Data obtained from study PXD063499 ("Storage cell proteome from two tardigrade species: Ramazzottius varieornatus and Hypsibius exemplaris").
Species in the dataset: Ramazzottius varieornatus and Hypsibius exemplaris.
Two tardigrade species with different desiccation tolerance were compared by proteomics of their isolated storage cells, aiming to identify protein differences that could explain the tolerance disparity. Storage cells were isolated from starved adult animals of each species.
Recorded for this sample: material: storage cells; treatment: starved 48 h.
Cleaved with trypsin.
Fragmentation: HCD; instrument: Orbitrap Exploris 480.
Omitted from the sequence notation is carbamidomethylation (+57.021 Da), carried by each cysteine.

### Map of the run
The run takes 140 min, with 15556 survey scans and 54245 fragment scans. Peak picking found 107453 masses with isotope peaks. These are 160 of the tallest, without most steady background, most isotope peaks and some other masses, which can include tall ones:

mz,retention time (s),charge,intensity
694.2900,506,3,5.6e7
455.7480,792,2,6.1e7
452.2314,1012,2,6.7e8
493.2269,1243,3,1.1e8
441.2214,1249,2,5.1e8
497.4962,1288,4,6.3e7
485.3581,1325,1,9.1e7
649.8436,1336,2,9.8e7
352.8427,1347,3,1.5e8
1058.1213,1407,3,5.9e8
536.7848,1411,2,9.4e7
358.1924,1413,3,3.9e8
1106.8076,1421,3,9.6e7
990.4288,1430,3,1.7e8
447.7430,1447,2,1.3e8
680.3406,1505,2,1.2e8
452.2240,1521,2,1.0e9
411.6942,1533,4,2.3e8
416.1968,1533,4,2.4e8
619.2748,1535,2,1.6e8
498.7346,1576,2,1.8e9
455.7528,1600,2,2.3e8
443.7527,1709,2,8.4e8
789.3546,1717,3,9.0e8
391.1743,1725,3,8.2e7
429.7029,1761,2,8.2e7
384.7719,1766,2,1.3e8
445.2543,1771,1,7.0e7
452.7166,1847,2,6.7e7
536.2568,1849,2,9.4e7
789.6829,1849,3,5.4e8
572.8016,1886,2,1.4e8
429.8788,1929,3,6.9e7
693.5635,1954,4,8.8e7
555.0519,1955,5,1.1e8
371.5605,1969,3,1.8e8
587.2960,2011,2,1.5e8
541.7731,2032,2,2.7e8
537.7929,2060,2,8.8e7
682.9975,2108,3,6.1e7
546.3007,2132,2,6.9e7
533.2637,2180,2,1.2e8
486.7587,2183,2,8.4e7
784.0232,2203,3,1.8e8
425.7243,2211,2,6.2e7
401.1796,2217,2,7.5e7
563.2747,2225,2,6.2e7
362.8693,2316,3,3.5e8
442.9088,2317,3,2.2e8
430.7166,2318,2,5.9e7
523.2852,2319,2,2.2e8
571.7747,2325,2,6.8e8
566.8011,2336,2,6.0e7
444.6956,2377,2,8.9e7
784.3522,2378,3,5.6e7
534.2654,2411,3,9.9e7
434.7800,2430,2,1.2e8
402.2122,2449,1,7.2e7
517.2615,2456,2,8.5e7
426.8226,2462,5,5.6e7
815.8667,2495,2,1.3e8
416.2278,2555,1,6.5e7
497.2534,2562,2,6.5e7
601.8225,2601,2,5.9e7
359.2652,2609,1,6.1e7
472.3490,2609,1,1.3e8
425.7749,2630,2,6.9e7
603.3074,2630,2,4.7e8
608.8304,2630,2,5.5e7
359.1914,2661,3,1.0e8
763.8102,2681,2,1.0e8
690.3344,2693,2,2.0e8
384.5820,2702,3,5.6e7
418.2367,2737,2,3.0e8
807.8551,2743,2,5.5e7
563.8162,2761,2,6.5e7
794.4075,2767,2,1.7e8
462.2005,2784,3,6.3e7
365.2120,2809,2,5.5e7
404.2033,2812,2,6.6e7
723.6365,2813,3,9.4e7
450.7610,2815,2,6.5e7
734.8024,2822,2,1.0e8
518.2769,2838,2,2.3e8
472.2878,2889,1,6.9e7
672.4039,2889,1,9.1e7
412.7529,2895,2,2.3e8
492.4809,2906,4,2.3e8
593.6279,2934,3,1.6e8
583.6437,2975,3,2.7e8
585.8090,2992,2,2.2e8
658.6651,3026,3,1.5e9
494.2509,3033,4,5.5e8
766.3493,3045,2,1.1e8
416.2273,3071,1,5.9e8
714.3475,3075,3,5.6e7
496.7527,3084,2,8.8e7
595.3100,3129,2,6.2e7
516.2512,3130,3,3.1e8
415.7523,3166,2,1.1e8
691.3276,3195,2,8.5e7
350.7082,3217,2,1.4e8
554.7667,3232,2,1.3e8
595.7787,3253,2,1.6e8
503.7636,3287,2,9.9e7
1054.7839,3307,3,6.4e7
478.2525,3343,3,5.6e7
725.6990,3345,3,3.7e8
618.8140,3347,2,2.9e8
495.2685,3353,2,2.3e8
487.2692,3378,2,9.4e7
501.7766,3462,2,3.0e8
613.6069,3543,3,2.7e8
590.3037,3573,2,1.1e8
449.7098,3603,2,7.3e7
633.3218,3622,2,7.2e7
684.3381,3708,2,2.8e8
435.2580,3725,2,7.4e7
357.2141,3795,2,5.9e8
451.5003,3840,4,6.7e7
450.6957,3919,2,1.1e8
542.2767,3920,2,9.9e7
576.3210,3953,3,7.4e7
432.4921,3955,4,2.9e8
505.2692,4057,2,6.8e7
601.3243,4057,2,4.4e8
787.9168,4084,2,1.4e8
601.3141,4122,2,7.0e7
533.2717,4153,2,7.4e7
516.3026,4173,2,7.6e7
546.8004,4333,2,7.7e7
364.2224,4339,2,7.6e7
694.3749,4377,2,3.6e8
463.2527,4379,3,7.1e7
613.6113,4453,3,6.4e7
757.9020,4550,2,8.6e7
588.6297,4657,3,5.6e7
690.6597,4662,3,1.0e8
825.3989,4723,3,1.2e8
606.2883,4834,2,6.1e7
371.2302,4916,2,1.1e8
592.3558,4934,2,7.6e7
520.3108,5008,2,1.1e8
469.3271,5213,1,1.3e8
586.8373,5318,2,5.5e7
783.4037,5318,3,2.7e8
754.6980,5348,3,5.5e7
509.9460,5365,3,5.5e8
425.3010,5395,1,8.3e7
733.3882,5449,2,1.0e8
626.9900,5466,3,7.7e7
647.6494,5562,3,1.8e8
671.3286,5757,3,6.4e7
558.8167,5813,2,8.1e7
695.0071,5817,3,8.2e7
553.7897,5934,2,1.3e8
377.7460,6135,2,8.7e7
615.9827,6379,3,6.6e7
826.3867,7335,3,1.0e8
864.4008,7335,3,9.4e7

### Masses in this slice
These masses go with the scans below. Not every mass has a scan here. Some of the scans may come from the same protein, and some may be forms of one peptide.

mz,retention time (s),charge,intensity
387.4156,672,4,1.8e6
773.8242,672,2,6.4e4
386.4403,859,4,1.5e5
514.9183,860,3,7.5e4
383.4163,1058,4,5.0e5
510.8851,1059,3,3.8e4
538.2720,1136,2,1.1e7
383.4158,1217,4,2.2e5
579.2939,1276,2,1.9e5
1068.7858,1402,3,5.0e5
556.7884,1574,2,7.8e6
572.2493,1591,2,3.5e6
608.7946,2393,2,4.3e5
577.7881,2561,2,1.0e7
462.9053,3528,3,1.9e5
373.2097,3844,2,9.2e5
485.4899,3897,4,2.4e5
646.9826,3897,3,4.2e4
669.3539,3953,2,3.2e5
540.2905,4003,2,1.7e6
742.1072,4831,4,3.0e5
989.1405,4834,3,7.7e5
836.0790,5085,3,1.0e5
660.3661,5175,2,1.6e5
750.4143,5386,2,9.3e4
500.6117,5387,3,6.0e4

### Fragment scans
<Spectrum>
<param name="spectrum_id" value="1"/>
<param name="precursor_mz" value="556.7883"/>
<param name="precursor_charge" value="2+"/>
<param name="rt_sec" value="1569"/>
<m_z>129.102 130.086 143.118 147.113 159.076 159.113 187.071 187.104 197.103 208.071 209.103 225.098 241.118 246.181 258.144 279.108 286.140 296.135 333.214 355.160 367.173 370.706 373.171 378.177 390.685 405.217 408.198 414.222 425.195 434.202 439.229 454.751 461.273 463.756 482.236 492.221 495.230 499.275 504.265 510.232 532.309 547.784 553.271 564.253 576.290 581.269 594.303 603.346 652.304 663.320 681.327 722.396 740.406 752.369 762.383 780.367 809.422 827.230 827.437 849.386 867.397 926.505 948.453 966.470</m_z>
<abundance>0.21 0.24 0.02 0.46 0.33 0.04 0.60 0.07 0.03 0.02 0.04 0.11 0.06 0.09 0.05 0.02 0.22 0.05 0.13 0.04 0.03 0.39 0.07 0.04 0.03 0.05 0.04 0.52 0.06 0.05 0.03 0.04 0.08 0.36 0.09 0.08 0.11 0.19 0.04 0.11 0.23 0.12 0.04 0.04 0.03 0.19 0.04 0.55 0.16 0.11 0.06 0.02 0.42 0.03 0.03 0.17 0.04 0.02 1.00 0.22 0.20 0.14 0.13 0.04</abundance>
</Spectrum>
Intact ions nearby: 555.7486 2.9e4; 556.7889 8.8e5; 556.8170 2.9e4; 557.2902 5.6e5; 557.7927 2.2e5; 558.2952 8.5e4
Leading candidate: DAVSHAAQSVK - 99%
Source protein: LEA9 (RvY_18030-1, A0A1D1W4A6)
Identified fragments:
ion	m/z
y1-H2O	129.102
y1-NH3	130.086
y1	147.113
a2	159.076
b2	187.071
internal SH-CO	197.103
internal HA	209.103
internal SH	225.098
y2	246.181
a3	258.144
b3	286.140
internal SHA	296.135
y3	333.214
b4-H2O	355.160
internal SHAA	367.173
y7(2+)	370.706
b4	373.171
b8(2+)	390.685
y8-H2O(2+)	405.217
internal HAAQ	408.198
y8(2+)	414.222
b9-H2O(2+)	425.195
b9(2+)	434.202
y9-H2O(2+)	454.751
y4	461.273
y9(2+)	463.756
a5	482.236
b5-H2O	492.221
y10(2+)	499.275
b5	510.232
y5	532.309
precursor-H2O(2+)	547.784
a6	553.271
b6	581.269
y6	603.346
b7	652.304
y7-H2O	722.396
y7	740.406
a8	752.369
b8	780.367
y8-H2O	809.422
y8	827.437
b9-H2O	849.386
b9	867.397
y9	926.505
b10-H2O	948.453
b10	966.470

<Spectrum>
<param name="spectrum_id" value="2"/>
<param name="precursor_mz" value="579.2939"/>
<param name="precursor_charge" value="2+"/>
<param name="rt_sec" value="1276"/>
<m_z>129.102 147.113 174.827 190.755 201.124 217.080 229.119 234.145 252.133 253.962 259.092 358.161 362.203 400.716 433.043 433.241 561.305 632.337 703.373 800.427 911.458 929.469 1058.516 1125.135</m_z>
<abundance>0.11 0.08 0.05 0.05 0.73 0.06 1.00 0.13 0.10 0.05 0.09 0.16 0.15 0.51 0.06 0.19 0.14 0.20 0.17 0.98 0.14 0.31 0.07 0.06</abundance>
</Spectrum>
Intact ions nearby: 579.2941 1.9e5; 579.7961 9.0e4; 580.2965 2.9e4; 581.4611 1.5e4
Leading candidate: VEEPAAQASQK - 99%
Source protein: AMP-dependent synthetase/ligase domain-containing protein (RvY_07658-1, A0A1D1VBB9)
Identified fragments:
ion	m/z
y1-H2O	129.102
y1	147.113
a2	201.124
b2	229.119
internal EE	259.092
b3	358.161
y3	362.203
y8(2+)	400.716
y4	433.241
y5	561.305
y6	632.337
y7	703.373
y8	800.427
y9-H2O	911.458
y9	929.469
y10	1058.516

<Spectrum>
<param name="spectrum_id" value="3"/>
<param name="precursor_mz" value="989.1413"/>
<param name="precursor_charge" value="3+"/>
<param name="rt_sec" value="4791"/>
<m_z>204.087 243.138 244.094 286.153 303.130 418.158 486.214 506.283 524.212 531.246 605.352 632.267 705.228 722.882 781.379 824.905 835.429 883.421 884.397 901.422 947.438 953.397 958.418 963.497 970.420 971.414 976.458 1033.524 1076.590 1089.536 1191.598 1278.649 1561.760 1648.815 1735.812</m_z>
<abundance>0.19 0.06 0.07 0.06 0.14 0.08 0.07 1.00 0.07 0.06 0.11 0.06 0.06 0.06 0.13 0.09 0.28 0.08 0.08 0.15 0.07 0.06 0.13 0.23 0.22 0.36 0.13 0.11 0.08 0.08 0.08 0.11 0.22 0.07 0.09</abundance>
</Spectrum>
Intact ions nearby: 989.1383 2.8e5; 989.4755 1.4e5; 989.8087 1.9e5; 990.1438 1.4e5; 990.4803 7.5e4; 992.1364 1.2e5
Leading candidate: TSNLDEQLIDTSSPDASDIQTEVPPHR - 99%
Source protein: LEA9 (RvY_18030-1, A0A1D1W4A6)
Identified fragments:
ion	m/z
b3	303.130
y4	506.283
b5	531.246
y5	605.352
y14(2+)	781.379
y15(2+)	824.905
y7	835.429
b8-H2O	883.421
b8-NH3	884.397
b8	901.422
y8	963.497
y18(2+)	976.458
y9	1076.590
y20(2+)	1089.536
y10	1191.598
y11	1278.649
y14	1561.760
y15	1648.815
y16	1735.812

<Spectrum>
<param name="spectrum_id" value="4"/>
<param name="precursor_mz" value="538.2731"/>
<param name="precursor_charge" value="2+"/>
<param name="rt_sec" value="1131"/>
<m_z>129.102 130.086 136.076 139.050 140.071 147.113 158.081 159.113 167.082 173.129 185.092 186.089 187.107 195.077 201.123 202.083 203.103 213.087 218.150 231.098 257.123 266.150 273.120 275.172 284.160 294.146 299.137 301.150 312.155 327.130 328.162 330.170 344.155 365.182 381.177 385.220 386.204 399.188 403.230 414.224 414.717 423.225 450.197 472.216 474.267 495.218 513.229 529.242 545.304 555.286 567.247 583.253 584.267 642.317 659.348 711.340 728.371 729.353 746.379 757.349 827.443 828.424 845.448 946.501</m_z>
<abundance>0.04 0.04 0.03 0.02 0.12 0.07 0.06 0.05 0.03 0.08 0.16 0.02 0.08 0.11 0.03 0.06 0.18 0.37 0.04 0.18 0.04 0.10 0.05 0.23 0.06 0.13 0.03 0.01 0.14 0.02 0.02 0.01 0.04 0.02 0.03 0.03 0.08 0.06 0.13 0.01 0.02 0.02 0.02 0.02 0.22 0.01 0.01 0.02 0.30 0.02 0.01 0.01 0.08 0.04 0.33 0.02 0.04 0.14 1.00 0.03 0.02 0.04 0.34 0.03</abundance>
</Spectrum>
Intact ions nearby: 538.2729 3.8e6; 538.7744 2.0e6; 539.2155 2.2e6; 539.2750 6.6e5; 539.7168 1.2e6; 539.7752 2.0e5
Leading candidate: ETVSNAAQGAK - 99%
Source protein: LEA9 (RvY_18030-1, A0A1D1W4A6)
Identified fragments:
ion	m/z
y1-H2O	129.102
y1-NH3	130.086
y1	147.113
internal VS-CO	159.113
internal NA	186.089
internal VS	187.107
y2-NH3	201.123
internal SN	202.083
a2	203.103
b2-H2O	213.087
y2	218.150
b2	231.098
internal NAA	257.123
internal SNA	273.120
y3	275.172
internal VSN	301.150
b3-H2O	312.155
internal AAQG	328.162
internal SNAA	344.155
y8-NH3(2+)	365.182
y4-H2O	385.220
y4-NH3	386.204
b4-H2O	399.188
y4	403.230
y9-H2O(2+)	414.224
y9-NH3(2+)	414.717
y9(2+)	423.225
y5	474.267
b5-H2O	513.229
y6	545.304
b6-H2O	584.267
y7-NH3	642.317
y7	659.348
y8-H2O	728.371
y8-NH3	729.353
y8	746.379
y9-H2O	827.443
y9-NH3	828.424
y9	845.448
y10	946.501

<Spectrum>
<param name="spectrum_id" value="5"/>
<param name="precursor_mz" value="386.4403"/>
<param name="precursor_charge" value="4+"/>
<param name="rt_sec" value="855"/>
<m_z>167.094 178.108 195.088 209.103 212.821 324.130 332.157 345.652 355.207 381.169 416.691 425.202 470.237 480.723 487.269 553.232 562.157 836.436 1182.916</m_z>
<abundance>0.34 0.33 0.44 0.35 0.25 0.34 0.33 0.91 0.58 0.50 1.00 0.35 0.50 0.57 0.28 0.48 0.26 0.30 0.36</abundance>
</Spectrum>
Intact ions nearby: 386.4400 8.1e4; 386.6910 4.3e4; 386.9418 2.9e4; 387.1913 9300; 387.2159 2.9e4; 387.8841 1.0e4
Leading candidate: HGDSVGHAAQIDHAK - 99%
Source protein: HTH La-type RNA-binding domain-containing protein (RvY_08850-1, A0A1D1V7C8)
Identified fragments:
ion	m/z
a2	167.094
y3(2+)	178.108
b2	195.088
internal HA	209.103
internal DHA	324.130
b7(2+)	345.652
y3	355.207
b8(2+)	381.169
b9(2+)	416.691
y4	470.237
b10(2+)	480.723
b6	553.232
y8-NH3	836.436

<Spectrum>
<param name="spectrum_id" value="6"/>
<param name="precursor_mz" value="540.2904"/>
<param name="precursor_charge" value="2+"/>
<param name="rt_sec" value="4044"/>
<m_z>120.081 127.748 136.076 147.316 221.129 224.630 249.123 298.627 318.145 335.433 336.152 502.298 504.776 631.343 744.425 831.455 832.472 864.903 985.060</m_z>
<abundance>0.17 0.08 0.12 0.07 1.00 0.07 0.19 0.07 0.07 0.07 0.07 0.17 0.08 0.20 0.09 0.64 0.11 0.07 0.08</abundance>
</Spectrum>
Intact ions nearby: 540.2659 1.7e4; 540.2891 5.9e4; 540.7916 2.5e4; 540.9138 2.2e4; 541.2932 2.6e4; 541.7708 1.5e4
Leading candidate: TFSLEAGNLK - 90%
Source protein: Large ribosomal subunit protein eL28 (RvY_07263-1, A0A1D1V1Q4)
Identified fragments:
ion	m/z
imm. F	120.081
a2	221.129
b2	249.123
b3-H2O	318.145
b3	336.152
y5	502.298
y6	631.343
y7	744.425
y8	831.455

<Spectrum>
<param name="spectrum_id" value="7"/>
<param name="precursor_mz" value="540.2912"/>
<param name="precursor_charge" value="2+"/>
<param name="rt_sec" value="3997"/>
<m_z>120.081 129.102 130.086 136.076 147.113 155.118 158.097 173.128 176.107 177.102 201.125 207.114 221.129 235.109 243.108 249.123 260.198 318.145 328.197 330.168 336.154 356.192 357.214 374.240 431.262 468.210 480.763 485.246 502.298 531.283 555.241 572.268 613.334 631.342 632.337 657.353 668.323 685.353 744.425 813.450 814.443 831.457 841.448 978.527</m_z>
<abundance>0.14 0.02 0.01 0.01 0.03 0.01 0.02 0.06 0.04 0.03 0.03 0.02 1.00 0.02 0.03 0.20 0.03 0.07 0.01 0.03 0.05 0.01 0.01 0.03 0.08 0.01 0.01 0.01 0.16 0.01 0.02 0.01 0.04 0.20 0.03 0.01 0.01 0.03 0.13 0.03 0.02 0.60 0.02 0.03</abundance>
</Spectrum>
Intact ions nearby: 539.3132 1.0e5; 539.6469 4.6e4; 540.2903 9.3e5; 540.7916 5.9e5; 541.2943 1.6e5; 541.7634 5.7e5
The same precursor as scan 6. The peaks in common include that scan's b2, b3, y5, y6, y7 and y8.
Leading candidate: TFSLEAGNLK - 99%
Source protein: Large ribosomal subunit protein eL28 (RvY_07263-1, A0A1D1V1Q4)
Identified fragments:
ion	m/z
imm. F	120.081
y1-H2O	129.102
y1-NH3	130.086
y1	147.113
internal SL-CO	173.128
internal SL	201.125
internal FS-CO	207.114
a2	221.129
internal FS	235.109
internal AGN	243.108
b2	249.123
y2	260.198
b3-H2O	318.145
internal SLE	330.168
b3	336.154
internal AGNL	356.192
y3-NH3	357.214
y3	374.240
y4	431.262
y9-H2O(2+)	480.763
y5	502.298
precursor-H2O(2+)	531.283
y6-H2O	613.334
y6	631.342
y7	744.425
y8-H2O	813.450
y8	831.457
y9	978.527

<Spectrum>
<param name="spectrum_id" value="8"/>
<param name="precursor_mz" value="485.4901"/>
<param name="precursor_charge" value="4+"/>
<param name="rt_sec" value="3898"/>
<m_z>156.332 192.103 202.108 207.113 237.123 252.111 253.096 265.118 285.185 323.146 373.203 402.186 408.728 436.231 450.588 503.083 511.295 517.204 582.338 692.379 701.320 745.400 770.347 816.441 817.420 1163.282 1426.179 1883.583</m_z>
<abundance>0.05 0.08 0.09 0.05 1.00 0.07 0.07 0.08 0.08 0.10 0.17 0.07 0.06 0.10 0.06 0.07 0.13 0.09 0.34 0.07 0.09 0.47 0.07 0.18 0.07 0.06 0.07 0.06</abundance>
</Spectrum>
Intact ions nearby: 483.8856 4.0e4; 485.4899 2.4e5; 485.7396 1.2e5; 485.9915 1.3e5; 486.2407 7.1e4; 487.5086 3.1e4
Leading candidate: TYTYHDIASAAYANHLK - 90%
Source protein: AMP-dependent synthetase/ligase domain-containing protein (RvY_07658-1, A0A1D1VBB9)
Identified fragments:
ion	m/z
a2	237.123
internal NH	252.111
b2	265.118
internal ANH	323.146
y6(2+)	373.203
y7(2+)	408.728
internal ANHL	436.231
y4	511.295
internal TYHD	517.204
y5	582.338
y6	745.400
y7	816.441

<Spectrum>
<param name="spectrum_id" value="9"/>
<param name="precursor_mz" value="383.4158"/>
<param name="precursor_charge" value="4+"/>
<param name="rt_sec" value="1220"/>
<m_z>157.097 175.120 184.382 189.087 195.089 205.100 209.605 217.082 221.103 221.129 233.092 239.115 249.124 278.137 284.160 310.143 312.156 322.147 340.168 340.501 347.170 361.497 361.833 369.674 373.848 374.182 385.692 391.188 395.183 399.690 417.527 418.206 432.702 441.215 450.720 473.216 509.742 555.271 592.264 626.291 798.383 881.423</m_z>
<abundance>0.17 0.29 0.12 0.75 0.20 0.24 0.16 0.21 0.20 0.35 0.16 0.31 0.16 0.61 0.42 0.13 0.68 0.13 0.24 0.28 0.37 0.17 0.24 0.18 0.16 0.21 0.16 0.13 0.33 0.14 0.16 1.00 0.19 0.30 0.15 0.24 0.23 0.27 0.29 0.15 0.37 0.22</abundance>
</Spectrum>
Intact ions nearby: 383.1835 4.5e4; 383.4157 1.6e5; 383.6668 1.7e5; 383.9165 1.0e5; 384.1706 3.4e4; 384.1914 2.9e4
Leading candidate: DTMTHM(ox)ATAHAGDR - 95%
Source protein: LEA9 (RvY_18030-1, A0A1D1W4A6)
Identified fragments:
ion	m/z
y1	175.120
a2	189.087
y4(2+)	209.605
b2	217.082
internal TH-H2O	221.103
internal TH	239.115
y5(2+)	278.137
y3	347.170
y10(3+)	361.497
y8-NH3(2+)	391.188
y11(3+)	395.183
y8(2+)	399.690
y4	418.206
y9-CH4SO(2+)	441.215
y9(2+)	473.216
y5	555.271
y11(2+)	592.264
y6	626.291
y8	798.383
y9-CH4SO	881.423

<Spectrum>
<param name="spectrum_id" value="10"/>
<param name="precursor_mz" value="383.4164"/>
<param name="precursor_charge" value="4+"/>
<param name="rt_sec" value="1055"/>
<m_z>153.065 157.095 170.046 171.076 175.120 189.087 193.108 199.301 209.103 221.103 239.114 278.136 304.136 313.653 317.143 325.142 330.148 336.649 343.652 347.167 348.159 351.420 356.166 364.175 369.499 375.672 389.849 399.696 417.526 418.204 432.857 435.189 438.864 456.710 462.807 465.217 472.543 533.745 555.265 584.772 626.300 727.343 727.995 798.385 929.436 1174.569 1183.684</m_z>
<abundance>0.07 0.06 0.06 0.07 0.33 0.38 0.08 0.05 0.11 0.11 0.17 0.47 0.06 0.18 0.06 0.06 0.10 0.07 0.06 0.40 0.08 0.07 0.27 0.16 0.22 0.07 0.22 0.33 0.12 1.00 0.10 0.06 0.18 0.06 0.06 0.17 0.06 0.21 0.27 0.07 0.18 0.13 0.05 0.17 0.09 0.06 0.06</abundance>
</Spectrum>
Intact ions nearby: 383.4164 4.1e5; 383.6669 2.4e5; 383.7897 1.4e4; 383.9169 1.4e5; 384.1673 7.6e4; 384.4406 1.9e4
The same precursor as scan 9, but 3 min earlier. A modification may sit on another residue here, which would move the fragments between the two sites. The peaks in common include scan 9's y1, y3, y4, y5, y5(2+), y6, y8 and y8(2+).
Leading candidate: DTM(ox)THMATAHAGDR - 99%
Source protein: LEA9 (RvY_18030-1, A0A1D1W4A6)
Identified fragments:
ion	m/z
y1	175.120
a2	189.087
internal AH	209.103
internal TH-H2O	221.103
internal TH	239.114
y5(2+)	278.136
y6(2+)	313.653
y3	347.167
y10(3+)	356.166
y7(2+)	364.175
y11(3+)	389.849
y8(2+)	399.696
y4	418.204
y12(3+)	438.864
y9(2+)	465.217
y13(3+)	472.543
y10(2+)	533.745
y5	555.265
y6	626.300
y7	727.343
y8	798.385

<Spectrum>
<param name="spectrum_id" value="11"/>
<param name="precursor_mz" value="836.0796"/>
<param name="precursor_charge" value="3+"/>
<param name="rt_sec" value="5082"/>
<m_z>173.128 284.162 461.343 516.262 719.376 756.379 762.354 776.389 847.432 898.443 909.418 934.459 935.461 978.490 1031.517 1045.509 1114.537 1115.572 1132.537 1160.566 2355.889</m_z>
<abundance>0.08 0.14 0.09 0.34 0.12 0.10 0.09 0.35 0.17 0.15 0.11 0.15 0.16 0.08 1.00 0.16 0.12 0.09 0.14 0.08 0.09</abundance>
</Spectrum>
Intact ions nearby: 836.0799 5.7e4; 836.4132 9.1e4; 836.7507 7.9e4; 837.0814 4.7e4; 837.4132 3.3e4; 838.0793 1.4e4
Leading candidate: LATGEHFAAFSLTEPSAGSDAASIR - 90%
Source protein: Very long-chain specific acyl-CoA dehydrogenase, mitochondrial (RvY_00377-1, A0A1D1UJX8)
Identified fragments:
ion	m/z
y11(2+)	516.262
y7	719.376
b7	756.379
y8	776.389
y9	847.432
b9	898.443
y10	934.459
y10 M+1	935.461
y11	1031.517
b10	1045.509
b11-H2O	1114.537
b11	1132.537
y12	1160.566

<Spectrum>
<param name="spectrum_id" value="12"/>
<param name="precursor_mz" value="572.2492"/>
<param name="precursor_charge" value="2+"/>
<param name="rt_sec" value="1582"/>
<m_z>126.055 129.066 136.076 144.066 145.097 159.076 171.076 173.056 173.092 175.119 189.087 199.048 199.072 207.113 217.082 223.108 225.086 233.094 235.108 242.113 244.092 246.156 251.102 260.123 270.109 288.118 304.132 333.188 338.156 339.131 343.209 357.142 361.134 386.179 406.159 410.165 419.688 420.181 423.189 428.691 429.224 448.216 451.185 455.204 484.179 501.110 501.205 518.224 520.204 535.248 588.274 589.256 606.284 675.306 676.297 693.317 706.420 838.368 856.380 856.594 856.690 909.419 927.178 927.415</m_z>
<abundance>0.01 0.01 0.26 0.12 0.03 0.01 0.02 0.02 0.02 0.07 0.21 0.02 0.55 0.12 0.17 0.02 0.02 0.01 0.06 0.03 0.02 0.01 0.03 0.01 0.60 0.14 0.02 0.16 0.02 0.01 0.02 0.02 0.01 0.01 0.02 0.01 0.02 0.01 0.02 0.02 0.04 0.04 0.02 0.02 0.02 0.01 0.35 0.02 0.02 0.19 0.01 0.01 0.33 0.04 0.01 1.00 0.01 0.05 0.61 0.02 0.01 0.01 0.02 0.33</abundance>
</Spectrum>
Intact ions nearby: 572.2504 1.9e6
Leading candidate: DTAYSASDSAR - 99%
Source protein: LEA9 (RvY_18030-1, A0A1D1W4A6)
Identified fragments:
ion	m/z
imm. Y	136.076
internal TA-CO	145.097
internal SA	159.076
internal TA	173.092
y1	175.119
a2	189.087
b2-H2O	199.072
internal AY-CO	207.113
b2	217.082
internal YS-CO	223.108
internal YS-H2O	233.094
internal AY	235.108
y2	246.156
internal YS	251.102
a3	260.123
b3-H2O	270.109
b3	288.118
y3	333.188
y7-H2O(2+)	338.156
internal SASD	361.134
y8-H2O(2+)	419.688
y8-NH3(2+)	420.181
a4	423.189
y8(2+)	428.691
y4	448.216
b4	451.185
y9-H2O(2+)	455.204
y5-NH3	518.224
b5-H2O	520.204
y5	535.248
y6-H2O	588.274
y6-NH3	589.256
y6	606.284
y7-H2O	675.306
y7	693.317
y8-H2O	838.368
y8	856.380
y9	927.415

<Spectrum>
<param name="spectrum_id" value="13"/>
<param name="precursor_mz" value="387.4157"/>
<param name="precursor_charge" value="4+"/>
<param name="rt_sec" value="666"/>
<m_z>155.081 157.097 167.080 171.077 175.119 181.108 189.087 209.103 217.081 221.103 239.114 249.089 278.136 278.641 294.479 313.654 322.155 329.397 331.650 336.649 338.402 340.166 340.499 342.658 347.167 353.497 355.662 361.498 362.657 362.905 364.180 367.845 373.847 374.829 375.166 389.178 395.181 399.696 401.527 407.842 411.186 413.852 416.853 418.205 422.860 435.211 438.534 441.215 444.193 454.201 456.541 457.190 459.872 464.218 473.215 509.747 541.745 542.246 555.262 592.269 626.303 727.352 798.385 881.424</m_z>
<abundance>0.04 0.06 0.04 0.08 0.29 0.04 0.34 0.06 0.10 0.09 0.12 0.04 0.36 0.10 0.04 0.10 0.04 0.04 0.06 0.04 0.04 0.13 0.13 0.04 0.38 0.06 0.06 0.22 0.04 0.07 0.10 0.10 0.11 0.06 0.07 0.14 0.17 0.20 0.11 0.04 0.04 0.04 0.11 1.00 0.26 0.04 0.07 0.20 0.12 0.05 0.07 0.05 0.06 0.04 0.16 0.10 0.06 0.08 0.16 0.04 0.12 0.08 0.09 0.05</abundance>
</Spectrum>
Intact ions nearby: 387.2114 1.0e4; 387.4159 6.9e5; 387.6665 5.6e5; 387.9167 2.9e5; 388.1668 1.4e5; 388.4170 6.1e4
Against scan 10, this peptide measures about 16.00 Da heavier. The peaks in common include scan 10's y5, y5(2+), y6, y6(2+), y7, y7(2+), y8 and y8(2+). Shifted by that mass, divided by the ion's charge: that scan's y9(2+) to 473.215, y10(2+) to 541.745, y10(3+) to 361.498, y11(3+) to 395.181, y12(3+) to 444.193.
Leading candidate: DTM(ox)THM(ox)ATAHAGDR - 99%
Source protein: LEA9 (RvY_18030-1, A0A1D1W4A6)
Identified fragments:
ion	m/z
y1	175.119
internal AH-CO	181.108
a2	189.087
internal AH	209.103
b2	217.081
internal TH-H2O	221.103
internal TH	239.114
internal TM(ox)	249.089
y5(2+)	278.136
y6(2+)	313.654
y3	347.167
y7-NH3(2+)	355.662
y10(3+)	361.498
y7(2+)	364.180
y11(3+)	395.181
y8(2+)	399.696
y4	418.205
y9-CH4SO(2+)	441.215
y12(3+)	444.193
internal THM(ox)A	457.190
y9(2+)	473.215
y10-CH4SO(2+)	509.747
y10(2+)	541.745
y10(2+) M+1	542.246
y5	555.262
y11(2+)	592.269
y6	626.303
y7	727.352
y8	798.385
y9-CH4SO	881.424

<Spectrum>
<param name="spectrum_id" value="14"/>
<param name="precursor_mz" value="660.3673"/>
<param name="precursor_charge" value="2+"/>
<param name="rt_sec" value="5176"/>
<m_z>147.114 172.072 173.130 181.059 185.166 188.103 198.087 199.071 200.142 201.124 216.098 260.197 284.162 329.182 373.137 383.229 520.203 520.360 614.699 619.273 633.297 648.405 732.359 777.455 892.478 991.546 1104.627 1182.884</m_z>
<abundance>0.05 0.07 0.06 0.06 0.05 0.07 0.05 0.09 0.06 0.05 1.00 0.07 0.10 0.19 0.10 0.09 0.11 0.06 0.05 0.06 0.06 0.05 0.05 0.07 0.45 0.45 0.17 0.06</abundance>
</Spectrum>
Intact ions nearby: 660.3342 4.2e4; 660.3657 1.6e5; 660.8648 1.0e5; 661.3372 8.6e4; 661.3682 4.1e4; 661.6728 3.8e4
Leading candidate: TNIVDEQFILK - 99%
Source protein: Very long-chain specific acyl-CoA dehydrogenase, mitochondrial (RvY_00377-1, A0A1D1UJX8)
Identified fragments:
ion	m/z
y1	147.114
a2	188.103
b2-H2O	198.087
b2-NH3	199.071
b2	216.098
y2	260.197
b3	329.182
internal DEQ	373.137
internal DEQF	520.203
y5	648.405
y6	777.455
y7	892.478
y8	991.546
y9	1104.627

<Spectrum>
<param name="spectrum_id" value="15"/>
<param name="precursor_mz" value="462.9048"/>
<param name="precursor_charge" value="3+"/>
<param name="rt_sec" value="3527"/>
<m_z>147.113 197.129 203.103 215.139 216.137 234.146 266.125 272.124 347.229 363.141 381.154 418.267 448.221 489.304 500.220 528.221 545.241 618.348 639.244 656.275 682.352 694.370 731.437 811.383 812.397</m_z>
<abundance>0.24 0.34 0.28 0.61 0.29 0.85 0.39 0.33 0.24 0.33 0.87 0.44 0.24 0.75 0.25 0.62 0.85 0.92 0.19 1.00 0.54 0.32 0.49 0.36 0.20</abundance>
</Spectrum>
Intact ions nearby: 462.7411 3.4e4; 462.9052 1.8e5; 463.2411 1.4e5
Leading candidate: HQDFQLEAAISK - 99%
Source protein: Very long-chain specific acyl-CoA dehydrogenase, mitochondrial (RvY_00377-1, A0A1D1UJX8)
Identified fragments:
ion	m/z
y1	147.113
y2-H2O	216.137
y2	234.146
b2	266.125
internal EAA	272.124
y3	347.229
b3-H2O	363.141
b3	381.154
y4	418.267
y5	489.304
b4	528.221
y6	618.348
b5-NH3	639.244
b5	656.275
y7	731.437

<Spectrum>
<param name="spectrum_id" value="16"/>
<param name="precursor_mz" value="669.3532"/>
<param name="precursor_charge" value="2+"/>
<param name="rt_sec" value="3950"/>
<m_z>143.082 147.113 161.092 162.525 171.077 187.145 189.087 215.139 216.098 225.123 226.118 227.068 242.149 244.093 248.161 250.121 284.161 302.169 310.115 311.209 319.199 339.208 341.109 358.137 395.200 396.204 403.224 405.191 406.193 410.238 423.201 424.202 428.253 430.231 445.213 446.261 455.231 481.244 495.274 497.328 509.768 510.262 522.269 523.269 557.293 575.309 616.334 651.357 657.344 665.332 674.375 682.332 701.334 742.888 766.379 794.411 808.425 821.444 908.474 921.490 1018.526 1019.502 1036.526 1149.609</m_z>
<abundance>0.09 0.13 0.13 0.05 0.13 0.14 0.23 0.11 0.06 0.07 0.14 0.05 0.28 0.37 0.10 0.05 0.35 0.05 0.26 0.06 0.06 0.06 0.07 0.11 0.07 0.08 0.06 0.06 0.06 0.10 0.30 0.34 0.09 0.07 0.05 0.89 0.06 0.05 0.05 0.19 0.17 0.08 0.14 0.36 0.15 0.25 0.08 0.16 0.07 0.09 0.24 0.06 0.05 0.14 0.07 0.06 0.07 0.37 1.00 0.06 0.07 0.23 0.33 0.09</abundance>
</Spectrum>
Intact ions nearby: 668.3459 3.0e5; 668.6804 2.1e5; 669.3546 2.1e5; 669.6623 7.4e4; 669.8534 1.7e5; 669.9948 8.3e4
Leading candidate: STLQSFVEPTTK - 99%
Source protein: Very long-chain specific acyl-CoA dehydrogenase, mitochondrial (RvY_00377-1, A0A1D1UJX8)
Identified fragments:
ion	m/z
y1	147.113
a2	161.092
b2-H2O	171.077
internal TL-CO	187.145
b2	189.087
internal TL	215.139
internal QS	216.098
internal LQ	242.149
y2	248.161
b3-H2O	284.161
b3	302.169
y4-H2O	428.253
b4	430.231
y4	446.261
y9-H2O(2+)	509.768
y9-NH3(2+)	510.262
y5-H2O	557.293
y5	575.309
y6-NH3	657.344
y6	674.375
y7	821.444
y8	908.474
y9-H2O	1018.526
y9-NH3	1019.502
y9	1036.526
y10	1149.609

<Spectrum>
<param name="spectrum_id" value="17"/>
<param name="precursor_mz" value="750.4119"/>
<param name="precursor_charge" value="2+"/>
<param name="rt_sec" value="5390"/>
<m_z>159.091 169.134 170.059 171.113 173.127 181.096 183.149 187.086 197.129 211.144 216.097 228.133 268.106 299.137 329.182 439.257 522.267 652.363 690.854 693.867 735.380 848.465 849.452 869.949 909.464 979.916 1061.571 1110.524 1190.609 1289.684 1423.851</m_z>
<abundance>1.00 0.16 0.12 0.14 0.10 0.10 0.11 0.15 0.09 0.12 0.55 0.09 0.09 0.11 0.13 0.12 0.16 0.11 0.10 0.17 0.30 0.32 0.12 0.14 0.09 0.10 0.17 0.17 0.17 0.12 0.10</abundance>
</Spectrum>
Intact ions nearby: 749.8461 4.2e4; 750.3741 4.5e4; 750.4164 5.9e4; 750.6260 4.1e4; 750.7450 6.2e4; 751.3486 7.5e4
Leading candidate: IPVENVLGGVGNGFK - 99%
Source protein: Very long-chain specific acyl-CoA dehydrogenase, mitochondrial (RvY_00377-1, A0A1D1UJX8)
Identified fragments:
ion	m/z
a2	183.149
b2	211.144
internal LGG	228.133
b4	439.257
y5	522.267
b6	652.363
y14(2+)	693.867
y8	735.380
y9	848.465
y11	1061.571
y12	1190.609
y13	1289.684

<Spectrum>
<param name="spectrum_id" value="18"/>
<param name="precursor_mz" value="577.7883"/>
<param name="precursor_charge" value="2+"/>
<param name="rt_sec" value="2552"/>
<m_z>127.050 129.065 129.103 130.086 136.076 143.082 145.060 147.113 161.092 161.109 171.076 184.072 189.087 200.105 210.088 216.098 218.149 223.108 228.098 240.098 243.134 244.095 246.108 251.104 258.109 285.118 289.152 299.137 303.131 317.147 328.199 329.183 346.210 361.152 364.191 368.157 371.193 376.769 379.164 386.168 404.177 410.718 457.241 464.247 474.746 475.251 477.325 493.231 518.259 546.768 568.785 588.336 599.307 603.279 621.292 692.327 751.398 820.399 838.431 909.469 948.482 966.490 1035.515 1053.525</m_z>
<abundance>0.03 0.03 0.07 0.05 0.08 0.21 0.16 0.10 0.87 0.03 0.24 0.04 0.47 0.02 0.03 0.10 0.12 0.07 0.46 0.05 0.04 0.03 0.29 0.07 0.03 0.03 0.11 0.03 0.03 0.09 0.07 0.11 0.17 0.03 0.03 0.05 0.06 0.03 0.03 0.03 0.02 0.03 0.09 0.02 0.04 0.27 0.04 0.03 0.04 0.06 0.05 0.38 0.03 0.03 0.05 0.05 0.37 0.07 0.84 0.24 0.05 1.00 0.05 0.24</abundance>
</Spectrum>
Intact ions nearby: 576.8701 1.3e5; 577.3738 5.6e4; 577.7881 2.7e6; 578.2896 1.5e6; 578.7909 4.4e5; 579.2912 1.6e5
Leading candidate: TSGASYLEQAK - 99%
Source protein: LEA9 (RvY_18030-1, A0A1D1W4A6)
Identified fragments:
ion	m/z
internal SG-H2O	127.050
internal GA	129.065
y1-H2O	129.103
y1-NH3	130.086
imm. Y	136.076
internal SG	145.060
y1	147.113
a2	161.092
b2-H2O	171.076
b2	189.087
internal QA	200.105
internal SGA	216.098
y2	218.149
internal SY-CO	223.108
b3-H2O	228.098
internal EQ-H2O	240.098
internal LE	243.134
b3	246.108
internal SY	251.104
internal EQ	258.109
a4	289.152
b4-H2O	299.137
internal SGAS	303.131
b4	317.147
y3-H2O	328.199
y3-NH3	329.183
y3	346.210
internal LEQ	371.193
internal GASY	379.164
b5-H2O	386.168
b5	404.177
y7-H2O(2+)	410.718
y4-H2O	457.241
y9-H2O(2+)	474.746
y4	475.251
internal SYLE	493.231
y10-H2O(2+)	518.259
precursor-H2O(2+)	568.785
y5	588.336
y6	751.398
y7	838.431
y8	909.469
y9-H2O	948.482
y9	966.490
y10-H2O	1035.515
y10	1053.525

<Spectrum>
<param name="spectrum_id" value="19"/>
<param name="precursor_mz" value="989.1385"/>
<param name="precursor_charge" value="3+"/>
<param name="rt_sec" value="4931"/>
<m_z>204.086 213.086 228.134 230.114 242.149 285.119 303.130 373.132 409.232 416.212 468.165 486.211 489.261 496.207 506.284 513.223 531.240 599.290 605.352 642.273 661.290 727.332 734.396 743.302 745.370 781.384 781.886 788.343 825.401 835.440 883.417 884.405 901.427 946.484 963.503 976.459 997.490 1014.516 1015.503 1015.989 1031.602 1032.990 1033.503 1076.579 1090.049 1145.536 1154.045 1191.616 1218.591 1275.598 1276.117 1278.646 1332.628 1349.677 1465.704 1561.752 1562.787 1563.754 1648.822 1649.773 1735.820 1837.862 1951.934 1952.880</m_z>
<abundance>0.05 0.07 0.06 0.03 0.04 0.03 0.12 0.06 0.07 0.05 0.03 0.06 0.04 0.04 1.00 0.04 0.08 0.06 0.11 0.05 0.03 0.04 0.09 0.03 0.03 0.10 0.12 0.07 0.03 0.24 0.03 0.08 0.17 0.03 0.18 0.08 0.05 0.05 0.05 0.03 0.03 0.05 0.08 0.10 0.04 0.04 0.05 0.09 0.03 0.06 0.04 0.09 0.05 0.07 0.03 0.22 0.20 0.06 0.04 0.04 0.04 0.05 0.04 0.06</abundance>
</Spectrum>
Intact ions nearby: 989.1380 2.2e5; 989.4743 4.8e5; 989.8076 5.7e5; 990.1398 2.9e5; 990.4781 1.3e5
The same precursor as scan 3, but 2 min later. Shared peaks include scan 3's y8, y9, y10, y11, y14, y14(2+), y16 and y18(2+).
Leading candidate: TSNLDEQLIDTSSPDASDIQTEVPPHR - 99%
Source protein: LEA9 (RvY_18030-1, A0A1D1W4A6)
Identified fragments:
ion	m/z
internal PD	213.086
internal NL	228.134
internal QT	230.114
internal QL	242.149
b3-H2O	285.119
b3	303.130
internal DEQ	373.132
y3	409.232
b4	416.212
y4-NH3	489.261
y4	506.284
b5-H2O	513.223
b5	531.240
y5	605.352
b6-H2O	642.273
y6	734.396
y14(2+)	781.384
y14(2+) M+1	781.886
b7	788.343
y7	835.440
b8-H2O	883.417
b8-NH3	884.405
b8	901.427
y8-NH3	946.484
y8	963.503
y18(2+)	976.459
b9-NH3	997.490
b9	1014.516
y19(2+)	1032.990
y9	1076.579
y10	1191.616
y23(2+)	1275.598
y11	1278.646
y12	1349.677
y14	1561.752
y16	1735.820

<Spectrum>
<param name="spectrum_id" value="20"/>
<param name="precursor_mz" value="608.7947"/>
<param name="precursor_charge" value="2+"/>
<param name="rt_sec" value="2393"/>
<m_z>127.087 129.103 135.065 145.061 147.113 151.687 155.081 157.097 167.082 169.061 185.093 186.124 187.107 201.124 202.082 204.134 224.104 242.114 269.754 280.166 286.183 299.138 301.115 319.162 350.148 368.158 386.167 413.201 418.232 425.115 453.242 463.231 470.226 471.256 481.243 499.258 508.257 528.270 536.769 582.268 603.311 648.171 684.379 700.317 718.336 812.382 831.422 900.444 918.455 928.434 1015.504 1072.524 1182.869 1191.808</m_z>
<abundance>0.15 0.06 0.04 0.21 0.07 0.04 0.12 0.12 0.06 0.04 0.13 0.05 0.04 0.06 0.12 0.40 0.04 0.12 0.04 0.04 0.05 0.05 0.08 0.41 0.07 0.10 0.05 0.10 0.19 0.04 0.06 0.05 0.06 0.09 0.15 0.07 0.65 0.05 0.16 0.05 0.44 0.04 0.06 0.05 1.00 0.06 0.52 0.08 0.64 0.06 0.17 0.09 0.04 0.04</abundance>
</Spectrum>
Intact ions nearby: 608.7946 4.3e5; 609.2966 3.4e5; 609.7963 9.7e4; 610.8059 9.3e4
Leading candidate: SGGPSLDGQVDGK - 99%
Source protein: Very long-chain specific acyl-CoA dehydrogenase, mitochondrial (RvY_00377-1, A0A1D1UJX8)
Identified fragments:
ion	m/z
internal GP-CO	127.087
y1-H2O	129.103
b2	145.061
y1	147.113
internal GP	155.081
internal PS-CO	157.097
internal PS-H2O	167.082
internal PS	185.093
y2-H2O	186.124
y2-NH3	187.107
internal SL	201.124
b3	202.082
y2	204.134
internal GPS-H2O	224.104
internal GPS	242.114
b4	299.138
internal DGQ	301.115
y3	319.162
b5-H2O	368.158
b5	386.167
internal PSLD	413.201
y4	418.232
internal PSLDG	470.226
a6	471.256
b6-H2O	481.243
b6	499.258
y10(2+)	508.257
y11(2+)	536.769
y6	603.311
y7	718.336
y8	831.422
y9-H2O	900.444
y9	918.455
y10	1015.504
y11	1072.524

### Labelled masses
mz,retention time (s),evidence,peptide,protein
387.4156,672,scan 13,DTM(ox)THM(ox)ATAHAGDR,LEA9 (A0A1D1W4A6)
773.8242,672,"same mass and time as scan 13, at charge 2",DTM(ox)THM(ox)ATAHAGDR,LEA9 (A0A1D1W4A6)
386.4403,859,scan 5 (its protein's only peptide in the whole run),HGDSVGHAAQIDHAK,HTH La-type RNA-binding domain-containing protein (A0A1D1V7C8) (rests on one peptide)
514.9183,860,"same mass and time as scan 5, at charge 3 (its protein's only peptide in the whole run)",HGDSVGHAAQIDHAK,HTH La-type RNA-binding domain-containing protein (A0A1D1V7C8) (rests on one peptide)
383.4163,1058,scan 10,DTM(ox)THMATAHAGDR,LEA9 (A0A1D1W4A6)
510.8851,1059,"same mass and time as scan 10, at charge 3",DTM(ox)THMATAHAGDR,LEA9 (A0A1D1W4A6)
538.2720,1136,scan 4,ETVSNAAQGAK,LEA9 (A0A1D1W4A6)
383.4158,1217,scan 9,DTMTHM(ox)ATAHAGDR,LEA9 (A0A1D1W4A6)
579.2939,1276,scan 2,VEEPAAQASQK,AMP-dependent synthetase/ligase domain-containing protein (A0A1D1VBB9)
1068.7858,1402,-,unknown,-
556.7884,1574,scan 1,DAVSHAAQSVK,LEA9 (A0A1D1W4A6)
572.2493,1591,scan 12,DTAYSASDSAR,LEA9 (A0A1D1W4A6)
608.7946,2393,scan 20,SGGPSLDGQVDGK,"Very long-chain specific acyl-CoA dehydrogenase, mitochondrial (A0A1D1UJX8)"
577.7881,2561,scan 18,TSGASYLEQAK,LEA9 (A0A1D1W4A6)
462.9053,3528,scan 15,HQDFQLEAAISK,"Very long-chain specific acyl-CoA dehydrogenase, mitochondrial (A0A1D1UJX8)"
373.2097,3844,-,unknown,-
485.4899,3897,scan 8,TYTYHDIASAAYANHLK,AMP-dependent synthetase/ligase domain-containing protein (A0A1D1VBB9)
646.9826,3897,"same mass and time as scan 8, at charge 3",TYTYHDIASAAYANHLK,AMP-dependent synthetase/ligase domain-containing protein (A0A1D1VBB9)
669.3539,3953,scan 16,STLQSFVEPTTK,"Very long-chain specific acyl-CoA dehydrogenase, mitochondrial (A0A1D1UJX8)"
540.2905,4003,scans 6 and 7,TFSLEAGNLK,Large ribosomal subunit protein eL28 (A0A1D1V1Q4)
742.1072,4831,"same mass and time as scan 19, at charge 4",TSNLDEQLIDTSSPDASDIQTEVPPHR,LEA9 (A0A1D1W4A6)
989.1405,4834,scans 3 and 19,TSNLDEQLIDTSSPDASDIQTEVPPHR,LEA9 (A0A1D1W4A6)
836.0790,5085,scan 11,LATGEHFAAFSLTEPSAGSDAASIR,"Very long-chain specific acyl-CoA dehydrogenase, mitochondrial (A0A1D1UJX8)"
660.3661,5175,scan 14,TNIVDEQFILK,"Very long-chain specific acyl-CoA dehydrogenase, mitochondrial (A0A1D1UJX8)"
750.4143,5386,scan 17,IPVENVLGGVGNGFK,"Very long-chain specific acyl-CoA dehydrogenase, mitochondrial (A0A1D1UJX8)"
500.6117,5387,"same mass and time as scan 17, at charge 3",IPVENVLGGVGNGFK,"Very long-chain specific acyl-CoA dehydrogenase, mitochondrial (A0A1D1UJX8)"

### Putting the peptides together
- Scans 1, 3, 4, 9, 10, 12, 13, 18 and 19: 6 peptides of LEA9 (RvY_18030-1, A0A1D1W4A6). These scans cover residues 38-48 and 67-140 of its 143 residues.
- Scans 2 and 8: 2 peptides of AMP-dependent synthetase/ligase domain-containing protein (RvY_07658-1, A0A1D1VBB9). These scans cover residues 94-110 and 457-467 of its 658 residues.
- Scans 11, 14, 15, 16, 17 and 20: 6 peptides of Very long-chain specific acyl-CoA dehydrogenase, mitochondrial (RvY_00377-1, A0A1D1UJX8). These scans cover residues 125-136, 230-254, 340-354, 431-442, 540-552 and 580-590 of its 678 residues.